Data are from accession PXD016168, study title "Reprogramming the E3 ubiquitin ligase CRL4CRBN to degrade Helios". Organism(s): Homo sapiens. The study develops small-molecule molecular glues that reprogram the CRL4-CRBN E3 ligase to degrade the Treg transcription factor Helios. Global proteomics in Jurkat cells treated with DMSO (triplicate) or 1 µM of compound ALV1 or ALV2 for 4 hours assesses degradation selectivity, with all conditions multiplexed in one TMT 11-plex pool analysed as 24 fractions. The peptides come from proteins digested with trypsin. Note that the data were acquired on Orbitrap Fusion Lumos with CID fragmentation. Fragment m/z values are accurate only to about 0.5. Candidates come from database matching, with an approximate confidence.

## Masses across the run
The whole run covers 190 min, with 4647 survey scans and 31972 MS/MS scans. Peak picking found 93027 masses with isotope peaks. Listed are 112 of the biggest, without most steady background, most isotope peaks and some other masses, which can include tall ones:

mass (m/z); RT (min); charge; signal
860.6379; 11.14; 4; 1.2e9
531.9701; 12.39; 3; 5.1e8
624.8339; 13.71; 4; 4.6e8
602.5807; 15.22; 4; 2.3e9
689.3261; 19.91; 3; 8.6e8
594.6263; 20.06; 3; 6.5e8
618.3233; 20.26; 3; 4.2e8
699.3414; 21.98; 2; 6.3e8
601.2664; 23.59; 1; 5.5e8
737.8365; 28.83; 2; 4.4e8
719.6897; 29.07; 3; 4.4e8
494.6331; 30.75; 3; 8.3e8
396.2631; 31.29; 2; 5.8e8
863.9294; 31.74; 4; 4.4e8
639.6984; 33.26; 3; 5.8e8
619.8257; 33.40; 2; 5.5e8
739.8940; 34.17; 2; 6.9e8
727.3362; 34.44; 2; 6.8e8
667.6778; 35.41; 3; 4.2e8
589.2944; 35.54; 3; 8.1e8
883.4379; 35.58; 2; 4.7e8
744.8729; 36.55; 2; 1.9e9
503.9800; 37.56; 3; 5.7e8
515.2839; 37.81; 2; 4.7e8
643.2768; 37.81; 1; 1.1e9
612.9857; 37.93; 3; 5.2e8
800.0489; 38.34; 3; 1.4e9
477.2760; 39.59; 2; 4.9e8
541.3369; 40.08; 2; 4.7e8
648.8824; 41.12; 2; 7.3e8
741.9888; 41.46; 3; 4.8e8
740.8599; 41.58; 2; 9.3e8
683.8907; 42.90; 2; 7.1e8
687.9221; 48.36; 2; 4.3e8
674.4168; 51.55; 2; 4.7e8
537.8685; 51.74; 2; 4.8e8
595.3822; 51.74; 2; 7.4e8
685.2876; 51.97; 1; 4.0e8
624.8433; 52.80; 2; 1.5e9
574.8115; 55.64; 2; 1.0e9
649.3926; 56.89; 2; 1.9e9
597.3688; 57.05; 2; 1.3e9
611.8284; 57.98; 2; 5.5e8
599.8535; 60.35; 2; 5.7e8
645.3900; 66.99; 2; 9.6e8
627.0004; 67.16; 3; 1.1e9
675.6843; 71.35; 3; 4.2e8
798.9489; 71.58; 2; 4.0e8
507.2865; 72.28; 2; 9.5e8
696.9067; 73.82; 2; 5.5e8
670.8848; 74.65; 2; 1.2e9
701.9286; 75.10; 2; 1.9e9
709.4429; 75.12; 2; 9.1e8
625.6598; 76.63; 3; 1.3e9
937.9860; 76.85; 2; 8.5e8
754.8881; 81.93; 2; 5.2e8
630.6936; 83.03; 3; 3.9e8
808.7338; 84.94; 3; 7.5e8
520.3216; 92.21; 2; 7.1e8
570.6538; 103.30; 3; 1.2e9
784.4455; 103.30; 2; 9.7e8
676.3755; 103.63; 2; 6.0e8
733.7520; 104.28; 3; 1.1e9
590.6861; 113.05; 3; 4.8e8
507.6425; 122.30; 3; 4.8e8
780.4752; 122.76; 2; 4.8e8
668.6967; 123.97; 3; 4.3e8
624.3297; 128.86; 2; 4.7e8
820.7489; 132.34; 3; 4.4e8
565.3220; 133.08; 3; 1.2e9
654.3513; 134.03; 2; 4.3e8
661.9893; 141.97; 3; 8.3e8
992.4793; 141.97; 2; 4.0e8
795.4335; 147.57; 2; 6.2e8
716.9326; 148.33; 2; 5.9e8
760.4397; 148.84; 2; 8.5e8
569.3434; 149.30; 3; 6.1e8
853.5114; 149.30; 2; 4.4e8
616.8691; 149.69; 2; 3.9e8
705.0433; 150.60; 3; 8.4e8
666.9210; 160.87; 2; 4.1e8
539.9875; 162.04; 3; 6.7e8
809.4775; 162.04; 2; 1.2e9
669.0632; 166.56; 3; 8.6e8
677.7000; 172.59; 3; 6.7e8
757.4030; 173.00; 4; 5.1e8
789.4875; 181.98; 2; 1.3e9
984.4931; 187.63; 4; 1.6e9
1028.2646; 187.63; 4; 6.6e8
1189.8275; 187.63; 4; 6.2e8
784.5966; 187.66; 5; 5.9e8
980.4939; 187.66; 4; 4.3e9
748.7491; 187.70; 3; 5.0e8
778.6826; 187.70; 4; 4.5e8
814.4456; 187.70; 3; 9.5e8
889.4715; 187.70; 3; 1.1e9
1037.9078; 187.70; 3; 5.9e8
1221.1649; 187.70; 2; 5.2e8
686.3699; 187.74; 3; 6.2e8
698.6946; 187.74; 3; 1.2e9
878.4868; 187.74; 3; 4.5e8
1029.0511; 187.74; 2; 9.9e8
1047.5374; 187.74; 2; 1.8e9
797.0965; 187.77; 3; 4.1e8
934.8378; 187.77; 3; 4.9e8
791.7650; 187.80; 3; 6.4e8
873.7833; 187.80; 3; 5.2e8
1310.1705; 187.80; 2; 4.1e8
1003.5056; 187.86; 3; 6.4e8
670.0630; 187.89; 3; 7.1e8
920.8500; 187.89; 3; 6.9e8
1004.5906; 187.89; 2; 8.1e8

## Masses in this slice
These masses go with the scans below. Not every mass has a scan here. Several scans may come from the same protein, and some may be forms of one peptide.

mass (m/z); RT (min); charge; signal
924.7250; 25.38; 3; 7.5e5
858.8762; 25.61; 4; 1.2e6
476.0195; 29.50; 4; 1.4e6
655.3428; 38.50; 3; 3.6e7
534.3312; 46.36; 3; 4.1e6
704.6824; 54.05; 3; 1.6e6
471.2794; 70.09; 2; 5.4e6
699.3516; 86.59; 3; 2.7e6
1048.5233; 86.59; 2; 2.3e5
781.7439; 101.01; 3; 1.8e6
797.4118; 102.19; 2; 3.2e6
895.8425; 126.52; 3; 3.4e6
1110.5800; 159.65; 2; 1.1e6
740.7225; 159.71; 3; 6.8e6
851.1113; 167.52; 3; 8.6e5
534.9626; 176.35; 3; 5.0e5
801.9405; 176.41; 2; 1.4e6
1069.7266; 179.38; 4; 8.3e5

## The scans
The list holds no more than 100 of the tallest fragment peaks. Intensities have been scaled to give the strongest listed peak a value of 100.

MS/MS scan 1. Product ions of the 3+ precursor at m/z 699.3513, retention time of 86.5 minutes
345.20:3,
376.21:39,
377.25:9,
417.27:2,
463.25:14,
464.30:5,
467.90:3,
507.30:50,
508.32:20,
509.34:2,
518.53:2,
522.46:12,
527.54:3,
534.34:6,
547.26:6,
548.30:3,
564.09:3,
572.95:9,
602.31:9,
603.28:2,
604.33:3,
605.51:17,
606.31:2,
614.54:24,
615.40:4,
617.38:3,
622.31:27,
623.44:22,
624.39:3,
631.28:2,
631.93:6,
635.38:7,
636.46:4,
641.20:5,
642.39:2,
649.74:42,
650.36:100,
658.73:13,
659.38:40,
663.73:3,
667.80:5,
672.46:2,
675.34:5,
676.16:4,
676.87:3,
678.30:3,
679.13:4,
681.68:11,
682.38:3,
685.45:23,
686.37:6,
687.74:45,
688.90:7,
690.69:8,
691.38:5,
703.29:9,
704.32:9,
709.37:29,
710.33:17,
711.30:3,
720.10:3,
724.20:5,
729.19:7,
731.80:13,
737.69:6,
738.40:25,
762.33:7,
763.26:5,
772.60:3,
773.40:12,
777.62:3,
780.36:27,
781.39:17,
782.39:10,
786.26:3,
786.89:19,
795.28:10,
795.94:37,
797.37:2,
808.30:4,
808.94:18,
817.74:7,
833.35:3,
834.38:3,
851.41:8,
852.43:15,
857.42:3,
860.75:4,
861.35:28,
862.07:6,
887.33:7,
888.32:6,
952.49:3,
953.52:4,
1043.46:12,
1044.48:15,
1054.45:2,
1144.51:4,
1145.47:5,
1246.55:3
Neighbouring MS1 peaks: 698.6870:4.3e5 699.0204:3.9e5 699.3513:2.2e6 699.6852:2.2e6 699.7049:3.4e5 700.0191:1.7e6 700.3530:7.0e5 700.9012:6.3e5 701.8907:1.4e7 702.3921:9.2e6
Likeliest peptide: (tmt)-DEQTPGWTTAASDMK(tmt)
Conf.: very high, 99%
From: Zinc finger and BTB domain-containing protein 14 (ZBTB14, O43829)
Matched peaks:
y2	507.30
b10-H2O(2+)	649.74
y1	376.21
y4	709.37
b14(2+)	861.35
y5	780.36
y3	622.31
b11-H2O(2+) or b4-H2O	685.45
y2 iso1	508.32
y4 iso1	710.33
y5 iso1	781.39
b10(2+)	658.73
b7	1043.46
b7(2+)	522.46
b13(2+)	795.28
b3	602.31
b4	703.29
y1 iso1	377.25
b8(2+)	572.95
y6	851.41
y5-H2O	762.33
y4-H2O	691.38
b8	1144.51
b1	345.20
y6-NH3	834.38
y3-H2O	604.33
y7	952.49
b6	857.42
b3 iso1	603.28

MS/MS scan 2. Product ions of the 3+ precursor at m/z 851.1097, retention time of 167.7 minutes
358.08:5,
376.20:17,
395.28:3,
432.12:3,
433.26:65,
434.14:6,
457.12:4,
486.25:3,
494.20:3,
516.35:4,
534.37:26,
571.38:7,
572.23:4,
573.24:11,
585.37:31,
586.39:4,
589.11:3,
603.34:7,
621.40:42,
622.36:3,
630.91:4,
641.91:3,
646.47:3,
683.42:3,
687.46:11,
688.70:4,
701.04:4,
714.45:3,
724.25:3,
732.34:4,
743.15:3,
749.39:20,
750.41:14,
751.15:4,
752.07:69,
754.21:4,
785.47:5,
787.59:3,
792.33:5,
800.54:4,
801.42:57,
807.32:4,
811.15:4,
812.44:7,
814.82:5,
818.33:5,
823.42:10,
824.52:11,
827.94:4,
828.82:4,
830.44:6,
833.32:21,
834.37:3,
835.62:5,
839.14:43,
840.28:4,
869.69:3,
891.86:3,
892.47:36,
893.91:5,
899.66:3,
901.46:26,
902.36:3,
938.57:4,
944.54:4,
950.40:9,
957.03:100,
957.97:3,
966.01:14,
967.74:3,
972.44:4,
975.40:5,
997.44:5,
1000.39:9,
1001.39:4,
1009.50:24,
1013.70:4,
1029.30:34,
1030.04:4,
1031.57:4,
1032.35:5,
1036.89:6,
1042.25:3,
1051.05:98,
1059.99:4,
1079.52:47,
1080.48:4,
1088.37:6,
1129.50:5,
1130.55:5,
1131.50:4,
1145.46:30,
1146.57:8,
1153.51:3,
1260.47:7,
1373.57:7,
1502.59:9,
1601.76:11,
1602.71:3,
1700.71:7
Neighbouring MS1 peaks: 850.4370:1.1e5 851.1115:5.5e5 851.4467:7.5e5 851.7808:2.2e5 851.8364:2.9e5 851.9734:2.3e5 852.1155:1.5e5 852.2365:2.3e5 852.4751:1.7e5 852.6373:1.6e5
Likeliest peptide: (tmt)-FEDQPEGIDLEVVTESTGK(tmt)
Conf.: very high, 99%
From: Transcription elongation factor SPT5 (SUPT5H, O00267)
Matched peaks:
b15-H2O(2+) or y16-H2O(2+)	957.03
b17-H2O(2+)	1051.05
b11(2+)	752.07
y2	433.26
b12(2+)	801.42
y4	621.40
b14-H2O(2+)	892.47
b8	1145.46
b14(2+)	901.46
y3	534.37
b16(2+)	1009.50
b4	749.39
y1	376.20
y16(2+) or b15(2+)	966.01
y5	750.41
b12	1601.76
b10(2+)	687.46
b8(2+)	573.24
y7	950.40
b11	1502.59
b16-H2O(2+)	1000.39
b8 iso1	1146.57
y2 iso1	434.14
b6	975.40
y3-H2O	516.35
b17(2+)	1059.99
b9(2+)	630.91
y8-H2O	1031.57
y10(2+)	646.47
y4 iso1	622.36
b12 iso1	1602.71

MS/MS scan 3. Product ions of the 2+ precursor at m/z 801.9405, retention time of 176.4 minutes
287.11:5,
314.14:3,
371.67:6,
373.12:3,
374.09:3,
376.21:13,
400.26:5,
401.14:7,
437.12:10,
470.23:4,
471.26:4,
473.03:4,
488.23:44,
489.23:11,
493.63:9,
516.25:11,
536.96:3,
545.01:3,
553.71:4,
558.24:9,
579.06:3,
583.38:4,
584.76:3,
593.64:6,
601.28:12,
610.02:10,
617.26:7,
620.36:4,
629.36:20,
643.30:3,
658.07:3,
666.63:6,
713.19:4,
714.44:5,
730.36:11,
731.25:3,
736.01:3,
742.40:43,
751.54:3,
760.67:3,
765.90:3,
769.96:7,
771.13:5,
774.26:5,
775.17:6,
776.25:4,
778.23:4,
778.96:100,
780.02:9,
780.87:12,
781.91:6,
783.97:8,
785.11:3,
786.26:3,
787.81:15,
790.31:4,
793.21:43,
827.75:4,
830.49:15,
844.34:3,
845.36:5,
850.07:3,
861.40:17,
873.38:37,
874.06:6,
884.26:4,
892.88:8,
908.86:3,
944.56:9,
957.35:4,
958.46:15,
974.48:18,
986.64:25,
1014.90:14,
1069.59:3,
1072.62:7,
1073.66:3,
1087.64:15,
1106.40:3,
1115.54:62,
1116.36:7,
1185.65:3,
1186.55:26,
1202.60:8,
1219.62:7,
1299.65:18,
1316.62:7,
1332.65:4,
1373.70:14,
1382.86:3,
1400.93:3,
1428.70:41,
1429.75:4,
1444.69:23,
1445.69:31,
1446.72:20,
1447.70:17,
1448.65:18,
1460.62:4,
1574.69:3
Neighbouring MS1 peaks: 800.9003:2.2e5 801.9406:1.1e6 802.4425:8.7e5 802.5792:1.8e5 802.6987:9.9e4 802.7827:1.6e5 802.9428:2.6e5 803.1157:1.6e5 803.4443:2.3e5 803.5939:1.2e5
Likeliest peptide: (tmt)-GNS(fo)IIMLEALER
Conf.: high, 90%
From: Putative small nuclear ribonucleoprotein G-like protein 15 (SNRPGP15, A8MWD9) (or a close relative)
Matched peaks:
b8	1115.54
y4 or a3	488.23
prec-H2O(2+)	793.21
b5	742.40
b11	1428.70
b6	873.38
b9	1186.55
b7	986.64
b4	629.36
y8	974.48
b10	1299.65
y7	861.40
y9	1087.64
a4	601.28
b3	516.25
y6	730.36
y10	1202.60
b8 iso1	1116.36
y11	1316.62
y5	617.26
b2	401.14
a5	714.44
y3-NH3	400.26
y4-H2O	470.23
b11 iso1	1429.75
y9-H2O	1069.59
y6 iso1	731.25
y10-NH3	1185.65
y7-NH3	844.34
a2	373.12

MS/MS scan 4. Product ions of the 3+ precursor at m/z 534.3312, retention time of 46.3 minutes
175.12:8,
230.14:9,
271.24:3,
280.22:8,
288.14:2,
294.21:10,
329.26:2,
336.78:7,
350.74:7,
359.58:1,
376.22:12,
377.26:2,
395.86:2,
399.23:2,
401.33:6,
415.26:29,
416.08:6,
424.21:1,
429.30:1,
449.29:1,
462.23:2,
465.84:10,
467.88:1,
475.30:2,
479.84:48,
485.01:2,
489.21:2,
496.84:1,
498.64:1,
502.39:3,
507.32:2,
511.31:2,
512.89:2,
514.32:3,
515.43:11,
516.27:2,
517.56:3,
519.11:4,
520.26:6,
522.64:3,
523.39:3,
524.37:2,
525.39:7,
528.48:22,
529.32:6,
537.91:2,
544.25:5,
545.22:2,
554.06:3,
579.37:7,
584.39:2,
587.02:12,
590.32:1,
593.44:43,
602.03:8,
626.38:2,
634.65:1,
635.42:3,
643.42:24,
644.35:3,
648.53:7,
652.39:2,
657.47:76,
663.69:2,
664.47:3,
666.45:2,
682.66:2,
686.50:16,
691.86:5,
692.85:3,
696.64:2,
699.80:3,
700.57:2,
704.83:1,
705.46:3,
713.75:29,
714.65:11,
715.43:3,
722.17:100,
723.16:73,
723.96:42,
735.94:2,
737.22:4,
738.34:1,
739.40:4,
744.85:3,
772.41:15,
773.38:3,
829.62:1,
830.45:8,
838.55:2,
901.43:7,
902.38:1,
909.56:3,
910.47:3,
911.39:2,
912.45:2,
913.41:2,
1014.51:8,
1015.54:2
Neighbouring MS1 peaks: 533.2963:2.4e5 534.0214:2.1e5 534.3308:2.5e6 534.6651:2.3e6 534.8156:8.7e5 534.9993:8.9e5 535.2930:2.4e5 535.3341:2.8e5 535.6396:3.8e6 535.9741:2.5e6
Likeliest peptide: (tmt)-K(tmt)LEEVQQLR
Conf.: very high, 99%
From: Centrosomal protein of 85 kDa (CEP85, Q6P2H3)
Matched peaks:
b7(2+)	657.47
b4(2+)	479.84
b6(2+)	593.44
b3(2+)	415.26
b8(2+)	713.75
y5	643.42
prec-H2O(3+)	528.48
y6	772.41
b1(2+)	294.21
y1	175.12
y8	1014.51
b2(2+)	350.74
y7	901.43
y4	544.25
y6 iso1	773.38
y5 iso1	644.35
y4 iso1	545.22
y8 iso1	1015.54
y7 iso1	902.38

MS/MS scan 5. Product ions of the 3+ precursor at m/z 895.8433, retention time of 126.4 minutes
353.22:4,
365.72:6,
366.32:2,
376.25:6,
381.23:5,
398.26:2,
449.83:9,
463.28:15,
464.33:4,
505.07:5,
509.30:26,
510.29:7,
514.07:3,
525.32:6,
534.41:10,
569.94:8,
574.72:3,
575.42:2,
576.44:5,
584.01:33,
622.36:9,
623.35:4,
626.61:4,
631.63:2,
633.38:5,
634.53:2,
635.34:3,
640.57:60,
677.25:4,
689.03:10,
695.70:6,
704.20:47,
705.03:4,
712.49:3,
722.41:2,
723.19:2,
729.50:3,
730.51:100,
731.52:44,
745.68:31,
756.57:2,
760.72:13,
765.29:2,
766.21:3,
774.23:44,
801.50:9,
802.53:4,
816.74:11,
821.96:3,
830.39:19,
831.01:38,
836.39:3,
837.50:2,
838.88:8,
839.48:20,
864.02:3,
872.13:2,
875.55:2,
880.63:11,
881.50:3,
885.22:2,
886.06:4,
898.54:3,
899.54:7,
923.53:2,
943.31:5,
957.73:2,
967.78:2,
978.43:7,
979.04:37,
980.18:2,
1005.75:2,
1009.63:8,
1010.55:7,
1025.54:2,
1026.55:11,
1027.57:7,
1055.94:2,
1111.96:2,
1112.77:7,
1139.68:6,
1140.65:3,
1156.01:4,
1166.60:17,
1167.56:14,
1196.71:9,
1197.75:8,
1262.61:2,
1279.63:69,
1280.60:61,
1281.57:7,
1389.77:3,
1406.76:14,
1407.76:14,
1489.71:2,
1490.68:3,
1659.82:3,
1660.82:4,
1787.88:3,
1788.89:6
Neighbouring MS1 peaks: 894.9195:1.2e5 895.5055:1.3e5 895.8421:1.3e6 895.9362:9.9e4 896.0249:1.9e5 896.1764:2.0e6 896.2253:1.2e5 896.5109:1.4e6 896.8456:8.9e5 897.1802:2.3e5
Likeliest peptide: (tmt)-NGPHSNSSGVLPLGLQPAPGLSK(tmt)
Conf.: very high, 99%
From: Centrosomal protein of 85 kDa (CEP85, Q6P2H3)
Matched peaks:
y5	730.51
b11	1279.63
b11 iso1	1280.60
b11(2+)	640.57
y12(2+)	704.20
b14(2+)	774.23
y5 iso1	731.52
b10(2+)	584.01
b13(2+)	745.68
b15(2+)	830.39
b10	1166.60
y2	463.28
b10 iso1	1167.56
y12 iso1	1407.76
y12	1406.76
y13(2+)	760.72
y8	1026.55
b12(2+)	689.03
b9(2+)	534.41
y6	801.50
y10	1196.71
y7(2+)	449.83
y15(2+)	838.88
y10 iso1	1197.75
y8-NH3	1009.63
b18(2+)	978.43
y8 iso1	1027.57
y5(2+)	365.72
y9	1139.68
y1	376.25
y4	633.38
y3	576.44
y2 iso1	464.33
y6 iso1	802.53
b16	1787.88
y5-H2O	712.49
b4	635.34
b15	1659.82
y7	898.54
b6	836.39
y9 iso1	1140.65
y12-NH3	1389.77
b11-NH3	1262.61
b5	722.41
b7	923.53
y4 iso1	634.53
b13	1489.71

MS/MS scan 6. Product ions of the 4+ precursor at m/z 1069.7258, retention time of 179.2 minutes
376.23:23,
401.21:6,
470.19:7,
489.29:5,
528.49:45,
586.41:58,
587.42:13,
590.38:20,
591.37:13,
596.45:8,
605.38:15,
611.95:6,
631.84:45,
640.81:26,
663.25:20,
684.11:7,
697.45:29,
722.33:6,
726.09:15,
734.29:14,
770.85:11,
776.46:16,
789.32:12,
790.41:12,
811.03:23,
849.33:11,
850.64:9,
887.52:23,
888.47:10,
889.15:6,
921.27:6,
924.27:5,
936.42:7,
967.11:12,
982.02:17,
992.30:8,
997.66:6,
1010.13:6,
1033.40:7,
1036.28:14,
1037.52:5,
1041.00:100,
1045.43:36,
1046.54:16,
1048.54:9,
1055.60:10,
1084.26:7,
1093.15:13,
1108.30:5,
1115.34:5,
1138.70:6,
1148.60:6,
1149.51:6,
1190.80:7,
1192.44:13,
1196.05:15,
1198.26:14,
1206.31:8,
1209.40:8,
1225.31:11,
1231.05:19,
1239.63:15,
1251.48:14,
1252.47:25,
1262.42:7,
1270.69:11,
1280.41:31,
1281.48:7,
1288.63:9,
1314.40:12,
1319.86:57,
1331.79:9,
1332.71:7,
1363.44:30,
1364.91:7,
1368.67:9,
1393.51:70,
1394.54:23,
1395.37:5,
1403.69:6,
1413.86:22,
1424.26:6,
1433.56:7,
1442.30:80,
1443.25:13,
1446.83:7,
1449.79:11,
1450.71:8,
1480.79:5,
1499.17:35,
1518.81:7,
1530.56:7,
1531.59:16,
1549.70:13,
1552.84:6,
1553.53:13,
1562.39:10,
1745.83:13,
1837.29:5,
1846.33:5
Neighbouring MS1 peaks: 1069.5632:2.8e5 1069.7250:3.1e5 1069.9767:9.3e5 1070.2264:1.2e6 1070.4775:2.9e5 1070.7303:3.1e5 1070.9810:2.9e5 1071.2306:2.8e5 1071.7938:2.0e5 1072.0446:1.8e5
Likeliest peptide: (tmt)-C(cam)SSVADSGDTAIGTSC(cam)SDIAEDFC(cam)SSSGS(ph)PPFQPIK(tmt)
Conf.: moderate, 80%
Close rivals: (tmt)-C(cam)SSVADSGDTAIGTSC(cam)SDIAEDFC(cam)SSS(ph)GSPPFQPIK(tmt) [very low, 5%]; (tmt)-C(cam)SSVADSGDTAIGTSC(cam)SDIAEDFC(cam)SS(ph)SGSPPFQPIK(tmt) [very low, 5%]
The doubt is over which residue is modified.
From: Centrosomal protein of 85 kDa (CEP85, Q6P2H3)
Matched peaks, taking the likeliest candidate:
y24(2+)	1442.30
b12	1393.51
y3	586.41
y21(2+)	1319.86
y7(2+)	528.49
prec-H3PO4(4+)	1045.43
b11	1280.41
y22(2+)	1363.44
y4-NH3 or b12(2+)	697.45
b11(2+) or y9(2+)	640.81
a11	1252.47
y1	376.23
b12 iso1	1394.54
y23(2+)	1413.86
b4	663.25
y15(2+)	982.02
b14(2+)	776.46
y19(2+)	1196.05
y20(2+)	1239.63
b10(2+)	605.38
b5	734.29
y3 iso1	587.42
b20(2+)	1093.15
b6	849.33
y25-H3PO4(2+)	1449.79
y12(2+)	770.85
y21-H3PO4(2+)	1270.69
y7	1055.60
b29-H3PO4(2+)	1562.39
b19-H2O(2+)	1048.54
b23(2+)	1288.63
b24(2+)	1368.67
b10	1209.40
b11 iso1	1281.48
y23-H3PO4(2+)	1364.91
b7	936.42
y20-H3PO4(2+)	1190.80
y16-H3PO4(2+)	997.66
y18(2+)	1138.70
b21-H2O(2+)	1148.60
y8(2+)	611.95
y14(2+)	924.27
y2	489.29
b9	1108.30

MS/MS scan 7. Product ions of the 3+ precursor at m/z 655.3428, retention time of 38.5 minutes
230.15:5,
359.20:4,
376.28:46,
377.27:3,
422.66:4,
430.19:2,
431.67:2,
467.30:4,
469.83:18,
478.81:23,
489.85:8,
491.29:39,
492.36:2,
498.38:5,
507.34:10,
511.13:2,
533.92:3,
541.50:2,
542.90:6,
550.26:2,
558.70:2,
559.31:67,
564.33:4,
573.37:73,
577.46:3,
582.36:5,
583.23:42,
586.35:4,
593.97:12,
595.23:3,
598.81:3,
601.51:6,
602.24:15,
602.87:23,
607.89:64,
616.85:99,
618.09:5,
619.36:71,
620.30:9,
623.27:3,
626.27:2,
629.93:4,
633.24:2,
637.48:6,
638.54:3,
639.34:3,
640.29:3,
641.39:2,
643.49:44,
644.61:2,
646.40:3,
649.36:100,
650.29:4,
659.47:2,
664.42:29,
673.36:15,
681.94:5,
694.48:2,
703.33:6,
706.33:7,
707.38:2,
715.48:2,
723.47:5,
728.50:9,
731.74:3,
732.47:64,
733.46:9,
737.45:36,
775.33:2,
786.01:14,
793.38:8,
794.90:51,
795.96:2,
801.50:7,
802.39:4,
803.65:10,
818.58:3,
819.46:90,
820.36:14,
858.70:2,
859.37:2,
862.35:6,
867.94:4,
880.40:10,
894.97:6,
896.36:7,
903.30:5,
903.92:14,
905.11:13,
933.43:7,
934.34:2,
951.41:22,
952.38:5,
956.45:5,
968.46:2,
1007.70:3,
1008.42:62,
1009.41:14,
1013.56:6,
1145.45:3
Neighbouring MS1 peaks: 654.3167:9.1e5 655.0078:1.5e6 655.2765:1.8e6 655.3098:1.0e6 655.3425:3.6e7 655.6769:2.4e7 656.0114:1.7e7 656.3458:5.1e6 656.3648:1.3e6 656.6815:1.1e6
Likeliest peptide: (tmt)-EAEFSSAGHSLQDK(tmt)
Conf.: very high, 99%
From: Centrosomal protein of 85 kDa (CEP85, Q6P2H3)
Matched peaks:
prec-H2O(3+)	649.36
b10(2+)	616.85
y5	819.46
b9(2+)	573.37
y3	619.36
b3	559.31
b10-H2O(2+)	607.89
y4	732.47
b8	1008.42
b13(2+)	794.90
y1	376.28
y2	491.29
b12(2+)	737.45
b11-H2O(2+)	664.42
y6(2+)	478.81
b7	951.41
y3-NH3	602.24
b11(2+)	673.36
b13-H2O(2+)	786.01
b8 iso1	1009.41
y5 iso1	820.36
b6	880.40
y13(2+)	803.65
y7(2+)	507.34
y3 iso1	620.30
b12-H2O(2+)	728.50
y4 iso1	733.46
b5	793.38
b4	706.33
y5-H2O	801.50
b7-H2O	933.43
y11(2+)	703.33
y7	1013.56
y8(2+)	542.90
b7 iso1	952.38
y6	956.45
y10(2+)	629.93
y5-H2O iso1	802.39
y9(2+)	586.35
b9	1145.45
y1 iso1	377.27
b5-H2O	775.33
b7-H2O iso1	934.34
y2 iso1	492.36
b4 iso1	707.38

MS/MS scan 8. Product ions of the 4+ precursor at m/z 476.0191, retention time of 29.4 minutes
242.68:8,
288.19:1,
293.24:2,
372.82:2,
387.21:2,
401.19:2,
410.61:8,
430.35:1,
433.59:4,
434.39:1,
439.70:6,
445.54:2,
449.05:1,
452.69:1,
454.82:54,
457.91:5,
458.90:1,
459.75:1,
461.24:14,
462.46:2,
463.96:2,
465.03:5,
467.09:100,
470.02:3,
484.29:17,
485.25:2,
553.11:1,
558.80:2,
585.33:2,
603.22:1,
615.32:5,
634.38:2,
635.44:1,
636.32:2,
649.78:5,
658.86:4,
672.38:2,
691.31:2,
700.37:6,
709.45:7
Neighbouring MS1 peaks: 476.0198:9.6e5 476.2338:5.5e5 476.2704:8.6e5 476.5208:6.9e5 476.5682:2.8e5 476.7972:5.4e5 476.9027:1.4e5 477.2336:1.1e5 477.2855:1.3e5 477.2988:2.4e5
Likeliest peptide: (tmt)-AGLQHHQDLSTPVLR
Conf.: high, 90%
From: DNA-directed DNA/RNA polymerase mu (POLM, Q9NP87)
Matched peaks:
y4	484.29
y4(2+)	242.68
b9(3+)	410.61
b11(2+)	709.45
b9(2+)	615.32
b10(2+)	658.86
b8(2+)	558.80
y5(2+)	293.24
y4 iso1	485.25
y6	672.38
y5	585.33
y3	387.21

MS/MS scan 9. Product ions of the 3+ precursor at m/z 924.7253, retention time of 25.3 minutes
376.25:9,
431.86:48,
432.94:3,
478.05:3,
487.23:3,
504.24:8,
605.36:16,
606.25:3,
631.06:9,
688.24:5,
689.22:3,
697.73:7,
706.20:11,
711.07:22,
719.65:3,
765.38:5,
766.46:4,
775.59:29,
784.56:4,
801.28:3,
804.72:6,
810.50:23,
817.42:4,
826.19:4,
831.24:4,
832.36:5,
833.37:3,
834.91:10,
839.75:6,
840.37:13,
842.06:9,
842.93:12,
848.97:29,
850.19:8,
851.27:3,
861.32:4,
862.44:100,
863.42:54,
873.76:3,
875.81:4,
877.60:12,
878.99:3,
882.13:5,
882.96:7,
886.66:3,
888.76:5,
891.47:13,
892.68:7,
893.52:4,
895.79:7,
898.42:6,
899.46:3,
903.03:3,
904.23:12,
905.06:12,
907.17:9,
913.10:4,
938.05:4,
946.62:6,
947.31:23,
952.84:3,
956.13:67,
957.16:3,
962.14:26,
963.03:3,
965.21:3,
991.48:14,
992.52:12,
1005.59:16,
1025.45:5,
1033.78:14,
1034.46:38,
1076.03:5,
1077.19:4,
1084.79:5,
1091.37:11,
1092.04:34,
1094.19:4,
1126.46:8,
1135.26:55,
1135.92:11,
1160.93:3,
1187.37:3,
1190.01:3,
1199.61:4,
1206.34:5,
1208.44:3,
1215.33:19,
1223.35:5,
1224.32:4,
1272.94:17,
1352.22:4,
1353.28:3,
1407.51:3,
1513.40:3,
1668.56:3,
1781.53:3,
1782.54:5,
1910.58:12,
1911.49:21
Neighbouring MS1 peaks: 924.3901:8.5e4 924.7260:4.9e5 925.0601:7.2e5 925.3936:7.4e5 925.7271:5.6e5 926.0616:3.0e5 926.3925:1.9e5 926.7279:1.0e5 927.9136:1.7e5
Likeliest peptide: DLDC(cam)SDGSDEEEC(cam)RIEPC(cam)TQK(tmt)
Conf.: very high, 99%
From: CD320 antigen (CD320, Q9NPF0)
Matched peaks:
y5	862.44
b16(2+)	956.13
y17(2+) or b19(2+)	1135.26
y5 iso1	863.42
y5(2+)	431.86
y15(2+)	1034.46
y10(2+)	775.59
y19(3+)	848.97
y13(2+)	962.14
y18(3+)	810.50
y9(2+)	711.07
y18(2+)	1215.33
y19(2+)	1272.94
y14(2+)	1005.59
y3	605.36
y6	991.48
y11(2+)	840.37
b15(2+)	891.47
y12(2+)	904.23
b16	1910.58
b6	706.20
y16(2+)	1091.37
b14(2+)	834.91
y1	376.25
y8(2+)	631.06
b11	1223.35
y4	765.38
b6-H2O	688.24
b8-H2O	832.36
b11 iso1	1224.32
b10	1094.19
b9	965.21
b15	1781.53
y3 iso1	606.25
b14	1668.56
b8-H2O iso1	833.37

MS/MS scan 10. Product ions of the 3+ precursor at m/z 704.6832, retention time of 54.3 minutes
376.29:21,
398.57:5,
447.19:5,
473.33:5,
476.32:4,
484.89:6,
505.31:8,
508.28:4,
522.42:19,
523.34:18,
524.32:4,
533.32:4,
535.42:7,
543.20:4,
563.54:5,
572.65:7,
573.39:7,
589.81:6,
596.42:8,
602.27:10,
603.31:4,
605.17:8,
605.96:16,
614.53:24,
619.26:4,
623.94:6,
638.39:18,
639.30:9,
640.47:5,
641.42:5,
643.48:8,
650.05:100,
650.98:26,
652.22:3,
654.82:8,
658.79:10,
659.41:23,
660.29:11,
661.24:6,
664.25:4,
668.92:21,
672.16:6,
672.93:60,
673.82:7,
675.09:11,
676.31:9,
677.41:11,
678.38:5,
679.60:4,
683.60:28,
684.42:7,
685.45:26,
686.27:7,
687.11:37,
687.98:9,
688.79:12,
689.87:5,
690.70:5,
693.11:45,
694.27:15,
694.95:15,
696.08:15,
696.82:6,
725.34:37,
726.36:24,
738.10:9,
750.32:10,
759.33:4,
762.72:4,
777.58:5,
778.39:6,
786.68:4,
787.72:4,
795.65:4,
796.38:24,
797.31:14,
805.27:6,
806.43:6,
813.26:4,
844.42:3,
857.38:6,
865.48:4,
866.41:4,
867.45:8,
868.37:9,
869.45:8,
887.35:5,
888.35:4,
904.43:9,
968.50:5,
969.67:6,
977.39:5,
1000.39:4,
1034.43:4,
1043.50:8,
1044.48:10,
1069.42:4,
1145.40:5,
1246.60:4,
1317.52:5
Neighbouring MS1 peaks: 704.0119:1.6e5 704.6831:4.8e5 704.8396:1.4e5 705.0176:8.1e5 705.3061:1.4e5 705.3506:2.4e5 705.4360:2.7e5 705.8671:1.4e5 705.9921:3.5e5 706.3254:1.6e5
Compared with scan 1, this peptide measures about 16.00 Da heavier. Recurring here: that scan's b3, b6, b7, b7(2+), b10(2+) and y1. Shifted by that mass: scan 1's y2 to 523.34, y3 to 638.39, y4 to 725.34, y5 to 796.38, y6 to 867.45.
Likeliest peptide: (tmt)-DEQTPGWTTAASDM(ox)K(tmt)
Conf.: very high, 99%
From: Zinc finger and BTB domain-containing protein 14 (ZBTB14, O43829)
Matched peaks:
b10-H2O(2+)	650.05
y4	725.34
b11-H2O(2+) or b4-H2O	685.45
b9-H2O(2+)	614.53
y5	796.38
y1	376.29
b7(2+)	522.42
y3	638.39
y2	523.34
y5 iso1	797.31
b10(2+)	658.79
b3	602.27
b12(2+)	738.10
y3 iso1	639.30
y6	867.45
y2-H2O	505.31
b7	1043.50
y8(2+)	535.42
y7(2+)	484.89
y5-H2O	778.39
b6	857.38
y7	968.50
y2 iso1	524.32
b3 iso1	603.31

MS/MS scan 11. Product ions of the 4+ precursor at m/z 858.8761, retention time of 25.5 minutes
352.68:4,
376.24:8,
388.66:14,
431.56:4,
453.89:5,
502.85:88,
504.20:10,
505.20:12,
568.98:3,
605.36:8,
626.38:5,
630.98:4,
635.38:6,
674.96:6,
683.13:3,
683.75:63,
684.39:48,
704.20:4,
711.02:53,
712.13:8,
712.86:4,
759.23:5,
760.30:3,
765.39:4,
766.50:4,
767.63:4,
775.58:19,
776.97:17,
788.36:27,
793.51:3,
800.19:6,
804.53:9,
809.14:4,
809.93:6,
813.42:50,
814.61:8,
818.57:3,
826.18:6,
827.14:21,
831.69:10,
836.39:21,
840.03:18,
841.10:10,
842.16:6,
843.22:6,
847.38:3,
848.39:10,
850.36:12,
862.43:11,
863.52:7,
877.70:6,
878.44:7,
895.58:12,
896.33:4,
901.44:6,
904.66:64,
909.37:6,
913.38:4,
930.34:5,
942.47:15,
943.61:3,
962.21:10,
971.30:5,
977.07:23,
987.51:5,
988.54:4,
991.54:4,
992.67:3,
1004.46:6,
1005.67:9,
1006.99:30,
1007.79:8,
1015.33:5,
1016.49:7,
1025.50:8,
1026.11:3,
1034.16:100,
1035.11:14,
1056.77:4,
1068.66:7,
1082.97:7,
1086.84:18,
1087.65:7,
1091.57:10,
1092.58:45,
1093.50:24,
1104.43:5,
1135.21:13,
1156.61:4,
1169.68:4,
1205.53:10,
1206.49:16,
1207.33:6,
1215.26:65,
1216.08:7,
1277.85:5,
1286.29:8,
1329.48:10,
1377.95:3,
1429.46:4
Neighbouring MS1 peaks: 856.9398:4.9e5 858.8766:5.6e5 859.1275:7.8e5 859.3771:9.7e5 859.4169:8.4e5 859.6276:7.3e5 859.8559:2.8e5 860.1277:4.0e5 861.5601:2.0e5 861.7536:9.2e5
Against scan 9, this peptide measures about 660.32 Da heavier. Recurring here: scan 9's y10(2+), y11(2+), y12(2+), y13(2+), y14(2+), y15(2+), y16(2+) and y18(2+).
Likeliest peptide: (tmt)-C(cam)DRDLDC(cam)SDGSDEEEC(cam)RIEPC(cam)TQK(tmt)
Conf.: very high, 99%
From: CD320 antigen (CD320, Q9NPF0)
Matched peaks:
y15(2+)	1034.16
b6(2+)	502.85
y18(2+)	1215.26
y12(2+)	904.66
b9(2+)	683.75
y9(2+)	711.02
b12(2+)	813.42
b15(2+)	1006.99
y22(3+) or b22(3+)	977.07
y10(2+)	775.58
b16(2+)	1086.84
y11(2+)	840.03
b17(3+)	776.97
b14(2+)	942.47
b4(2+)	388.66
y17(2+)	1135.21
b2	505.20
y12-H2O(2+)	895.58
y5	862.43
y20(2+)	1329.48
y16(2+)	1091.57
y13(2+)	962.21
y2	504.20
y14(2+)	1005.67
b12-H2O(2+) or y18-H2O(3+)	804.53
y3	605.36
y1	376.24
y5 iso1	863.52
b6	1004.46
y4	765.39
y6	991.54

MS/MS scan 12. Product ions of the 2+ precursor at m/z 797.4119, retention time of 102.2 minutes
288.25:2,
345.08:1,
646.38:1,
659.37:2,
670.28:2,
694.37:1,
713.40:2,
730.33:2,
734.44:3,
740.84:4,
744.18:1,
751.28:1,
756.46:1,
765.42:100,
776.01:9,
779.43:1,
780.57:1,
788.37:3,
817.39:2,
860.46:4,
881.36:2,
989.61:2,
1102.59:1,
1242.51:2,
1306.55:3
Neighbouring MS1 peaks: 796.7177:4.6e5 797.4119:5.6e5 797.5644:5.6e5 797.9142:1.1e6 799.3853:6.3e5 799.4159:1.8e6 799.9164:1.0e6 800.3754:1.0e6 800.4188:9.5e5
Likeliest peptide: (tmt)-DM(ox)LEFPAQELR
Conf.: high, 90%
From: Transcription elongation factor SPT5 (SUPT5H, O00267)
Matched peaks:
y7	860.46
b9	1306.55
b4	734.44
prec-H2O(2+)	788.37
b5	881.36
y6	713.40
y2	288.25

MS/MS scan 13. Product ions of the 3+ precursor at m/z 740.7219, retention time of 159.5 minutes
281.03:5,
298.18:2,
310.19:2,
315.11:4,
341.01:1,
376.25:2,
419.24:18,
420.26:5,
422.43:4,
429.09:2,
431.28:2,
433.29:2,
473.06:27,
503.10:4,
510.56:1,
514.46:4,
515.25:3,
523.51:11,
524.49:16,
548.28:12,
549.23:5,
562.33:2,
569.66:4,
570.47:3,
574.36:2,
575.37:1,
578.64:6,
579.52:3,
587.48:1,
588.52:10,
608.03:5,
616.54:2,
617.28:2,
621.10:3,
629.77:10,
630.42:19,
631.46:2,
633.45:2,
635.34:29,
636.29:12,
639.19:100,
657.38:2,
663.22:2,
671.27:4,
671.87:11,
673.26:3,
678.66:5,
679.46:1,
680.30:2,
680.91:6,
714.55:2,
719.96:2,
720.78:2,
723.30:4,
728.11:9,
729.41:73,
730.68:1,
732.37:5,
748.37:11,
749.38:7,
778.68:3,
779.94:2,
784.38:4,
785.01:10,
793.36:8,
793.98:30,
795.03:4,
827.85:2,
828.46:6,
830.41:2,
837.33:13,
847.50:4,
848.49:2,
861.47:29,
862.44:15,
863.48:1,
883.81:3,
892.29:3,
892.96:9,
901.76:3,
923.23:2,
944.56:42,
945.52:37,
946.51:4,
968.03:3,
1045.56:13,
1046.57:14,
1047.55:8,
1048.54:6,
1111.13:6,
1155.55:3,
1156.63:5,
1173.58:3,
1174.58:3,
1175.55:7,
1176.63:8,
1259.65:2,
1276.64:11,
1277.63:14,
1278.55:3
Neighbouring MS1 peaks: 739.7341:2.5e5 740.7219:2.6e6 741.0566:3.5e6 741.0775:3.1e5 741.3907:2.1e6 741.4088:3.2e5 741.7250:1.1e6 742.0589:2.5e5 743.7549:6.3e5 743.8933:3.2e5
Likeliest peptide: (tmt)-GSSLGTEWQTPVISEPFR
Conf.: very high, 99%
From: Centrosomal protein of 85 kDa (CEP85, Q6P2H3)
Matched peaks:
b10(2+)	639.19
y8	944.56
y5	635.34
b7	861.47
y8(2+)	473.06
y3	419.24
b8(2+)	524.49
b7 iso1	862.44
y9	1045.56
b14(2+)	837.33
y4	548.28
y5 iso1	636.29
b10	1276.64
y9(2+)	523.51
y6	748.37
b9(2+)	588.52
b10-H2O(2+)	629.77
b12-H2O(2+)	728.11
b15-H2O(2+) or b15-NH3(2+)	892.96
b9	1175.55
y3 iso1	420.26
y4 iso1	549.23
b6	732.37
y10-NH3	1156.63
y7	847.50
y10	1173.58
y11(2+)	680.30
b4	574.36
b10-NH3	1259.65
y7 iso1	848.49

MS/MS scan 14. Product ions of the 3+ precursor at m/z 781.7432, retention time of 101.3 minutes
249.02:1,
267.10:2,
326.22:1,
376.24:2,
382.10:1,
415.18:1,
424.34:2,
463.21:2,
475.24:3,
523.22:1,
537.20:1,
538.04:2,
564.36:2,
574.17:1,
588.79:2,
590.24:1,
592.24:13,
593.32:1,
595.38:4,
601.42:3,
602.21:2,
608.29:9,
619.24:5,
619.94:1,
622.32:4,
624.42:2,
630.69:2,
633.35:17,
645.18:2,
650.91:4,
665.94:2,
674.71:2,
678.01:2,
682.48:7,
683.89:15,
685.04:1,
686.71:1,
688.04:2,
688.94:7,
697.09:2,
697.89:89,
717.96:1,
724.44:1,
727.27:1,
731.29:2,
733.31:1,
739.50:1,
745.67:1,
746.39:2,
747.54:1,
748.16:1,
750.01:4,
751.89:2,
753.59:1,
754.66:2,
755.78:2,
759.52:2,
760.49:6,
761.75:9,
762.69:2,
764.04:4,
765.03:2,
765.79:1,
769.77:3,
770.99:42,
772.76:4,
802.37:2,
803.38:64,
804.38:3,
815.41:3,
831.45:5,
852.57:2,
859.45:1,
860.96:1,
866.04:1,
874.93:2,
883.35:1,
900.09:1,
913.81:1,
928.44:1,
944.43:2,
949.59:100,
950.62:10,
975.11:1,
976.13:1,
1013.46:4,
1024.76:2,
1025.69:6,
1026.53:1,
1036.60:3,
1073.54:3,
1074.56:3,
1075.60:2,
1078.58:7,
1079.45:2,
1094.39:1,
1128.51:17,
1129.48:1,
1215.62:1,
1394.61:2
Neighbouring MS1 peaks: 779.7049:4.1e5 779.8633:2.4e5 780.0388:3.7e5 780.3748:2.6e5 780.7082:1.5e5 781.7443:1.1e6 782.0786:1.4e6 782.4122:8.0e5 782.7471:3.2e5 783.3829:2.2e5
Likeliest peptide: (tmt)-GQGESDPLDHEPAVSPLLPR
Conf.: very high, 99%
From: Tyrosine-protein kinase ABL1 (ABL1, P00519)
Matched peaks:
y9	949.59
b11(2+)	697.89
b6	803.38
y14(2+)	770.99
b9	1128.51
b10(2+)	633.35
y9 iso1	950.62
y11(2+)	608.29
y10	1078.58
b11-H2O(2+)	688.94
y6	682.48
b14(2+)	831.45
y5	595.38
b8	1013.46
b18(2+)	1036.60
b6 iso1	804.38
b4	601.42
y9(2+)	475.24
y12(2+)	665.94
b12(2+)	746.39
y10 iso1	1079.45
b9 iso1	1129.48

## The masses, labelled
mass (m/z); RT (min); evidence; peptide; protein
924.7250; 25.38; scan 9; DLDC(cam)SDGSDEEEC(cam)RIEPC(cam)TQK(tmt); CD320
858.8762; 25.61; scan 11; (tmt)-C(cam)DRDLDC(cam)SDGSDEEEC(cam)RIEPC(cam)TQK(tmt); CD320
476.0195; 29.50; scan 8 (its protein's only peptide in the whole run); (tmt)-AGLQHHQDLSTPVLR; POLM (rests on one peptide)
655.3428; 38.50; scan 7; (tmt)-EAEFSSAGHSLQDK(tmt); CEP85
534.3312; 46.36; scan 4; (tmt)-K(tmt)LEEVQQLR; CEP85
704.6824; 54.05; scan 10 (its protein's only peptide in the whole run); (tmt)-DEQTPGWTTAASDM(ox)K(tmt); ZBTB14 (rests on one peptide)
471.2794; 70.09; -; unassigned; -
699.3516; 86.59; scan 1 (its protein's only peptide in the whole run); (tmt)-DEQTPGWTTAASDMK(tmt); ZBTB14 (rests on one peptide)
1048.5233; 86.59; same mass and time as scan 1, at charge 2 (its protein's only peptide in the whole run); (tmt)-DEQTPGWTTAASDMK(tmt); ZBTB14 (rests on one peptide)
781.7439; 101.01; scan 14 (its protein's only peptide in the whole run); (tmt)-GQGESDPLDHEPAVSPLLPR; ABL1 (rests on one peptide)
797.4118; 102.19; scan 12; (tmt)-DM(ox)LEFPAQELR; SUPT5H
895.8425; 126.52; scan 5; (tmt)-NGPHSNSSGVLPLGLQPAPGLSK(tmt); CEP85
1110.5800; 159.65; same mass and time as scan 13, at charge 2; (tmt)-GSSLGTEWQTPVISEPFR; CEP85
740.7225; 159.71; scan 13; (tmt)-GSSLGTEWQTPVISEPFR; CEP85
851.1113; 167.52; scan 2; (tmt)-FEDQPEGIDLEVVTESTGK(tmt); SUPT5H
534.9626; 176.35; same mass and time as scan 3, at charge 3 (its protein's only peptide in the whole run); (tmt)-GNS(fo)IIMLEALER; SNRPGP15 (or a close relative) (rests on one peptide)
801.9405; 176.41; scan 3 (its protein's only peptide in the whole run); (tmt)-GNS(fo)IIMLEALER; SNRPGP15 (or a close relative) (rests on one peptide)
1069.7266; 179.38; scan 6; (tmt)-C(cam)SSVADSGDTAIGTSC(cam)SDIAEDFC(cam)SSSGS(ph)PPFQPIK(tmt) (site uncertain); CEP85

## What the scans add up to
- Scans 2 and 12: 2 peptides of Transcription elongation factor SPT5 (SUPT5H, O00267). These scans cover residues 396-414 and 459-469 of its 1087 residues.
- Scans 4, 5, 6, 7 and 13: 5 peptides of Centrosomal protein of 85 kDa (CEP85, Q6P2H3). These scans cover residues 26-43, 49-84, 238-260, 541-554 and 729-737 of its 762 residues.
- Scans 9 and 11: 2 peptides of CD320 antigen (CD320, Q9NPF0). These scans cover residues 74-97 of its 282 residues.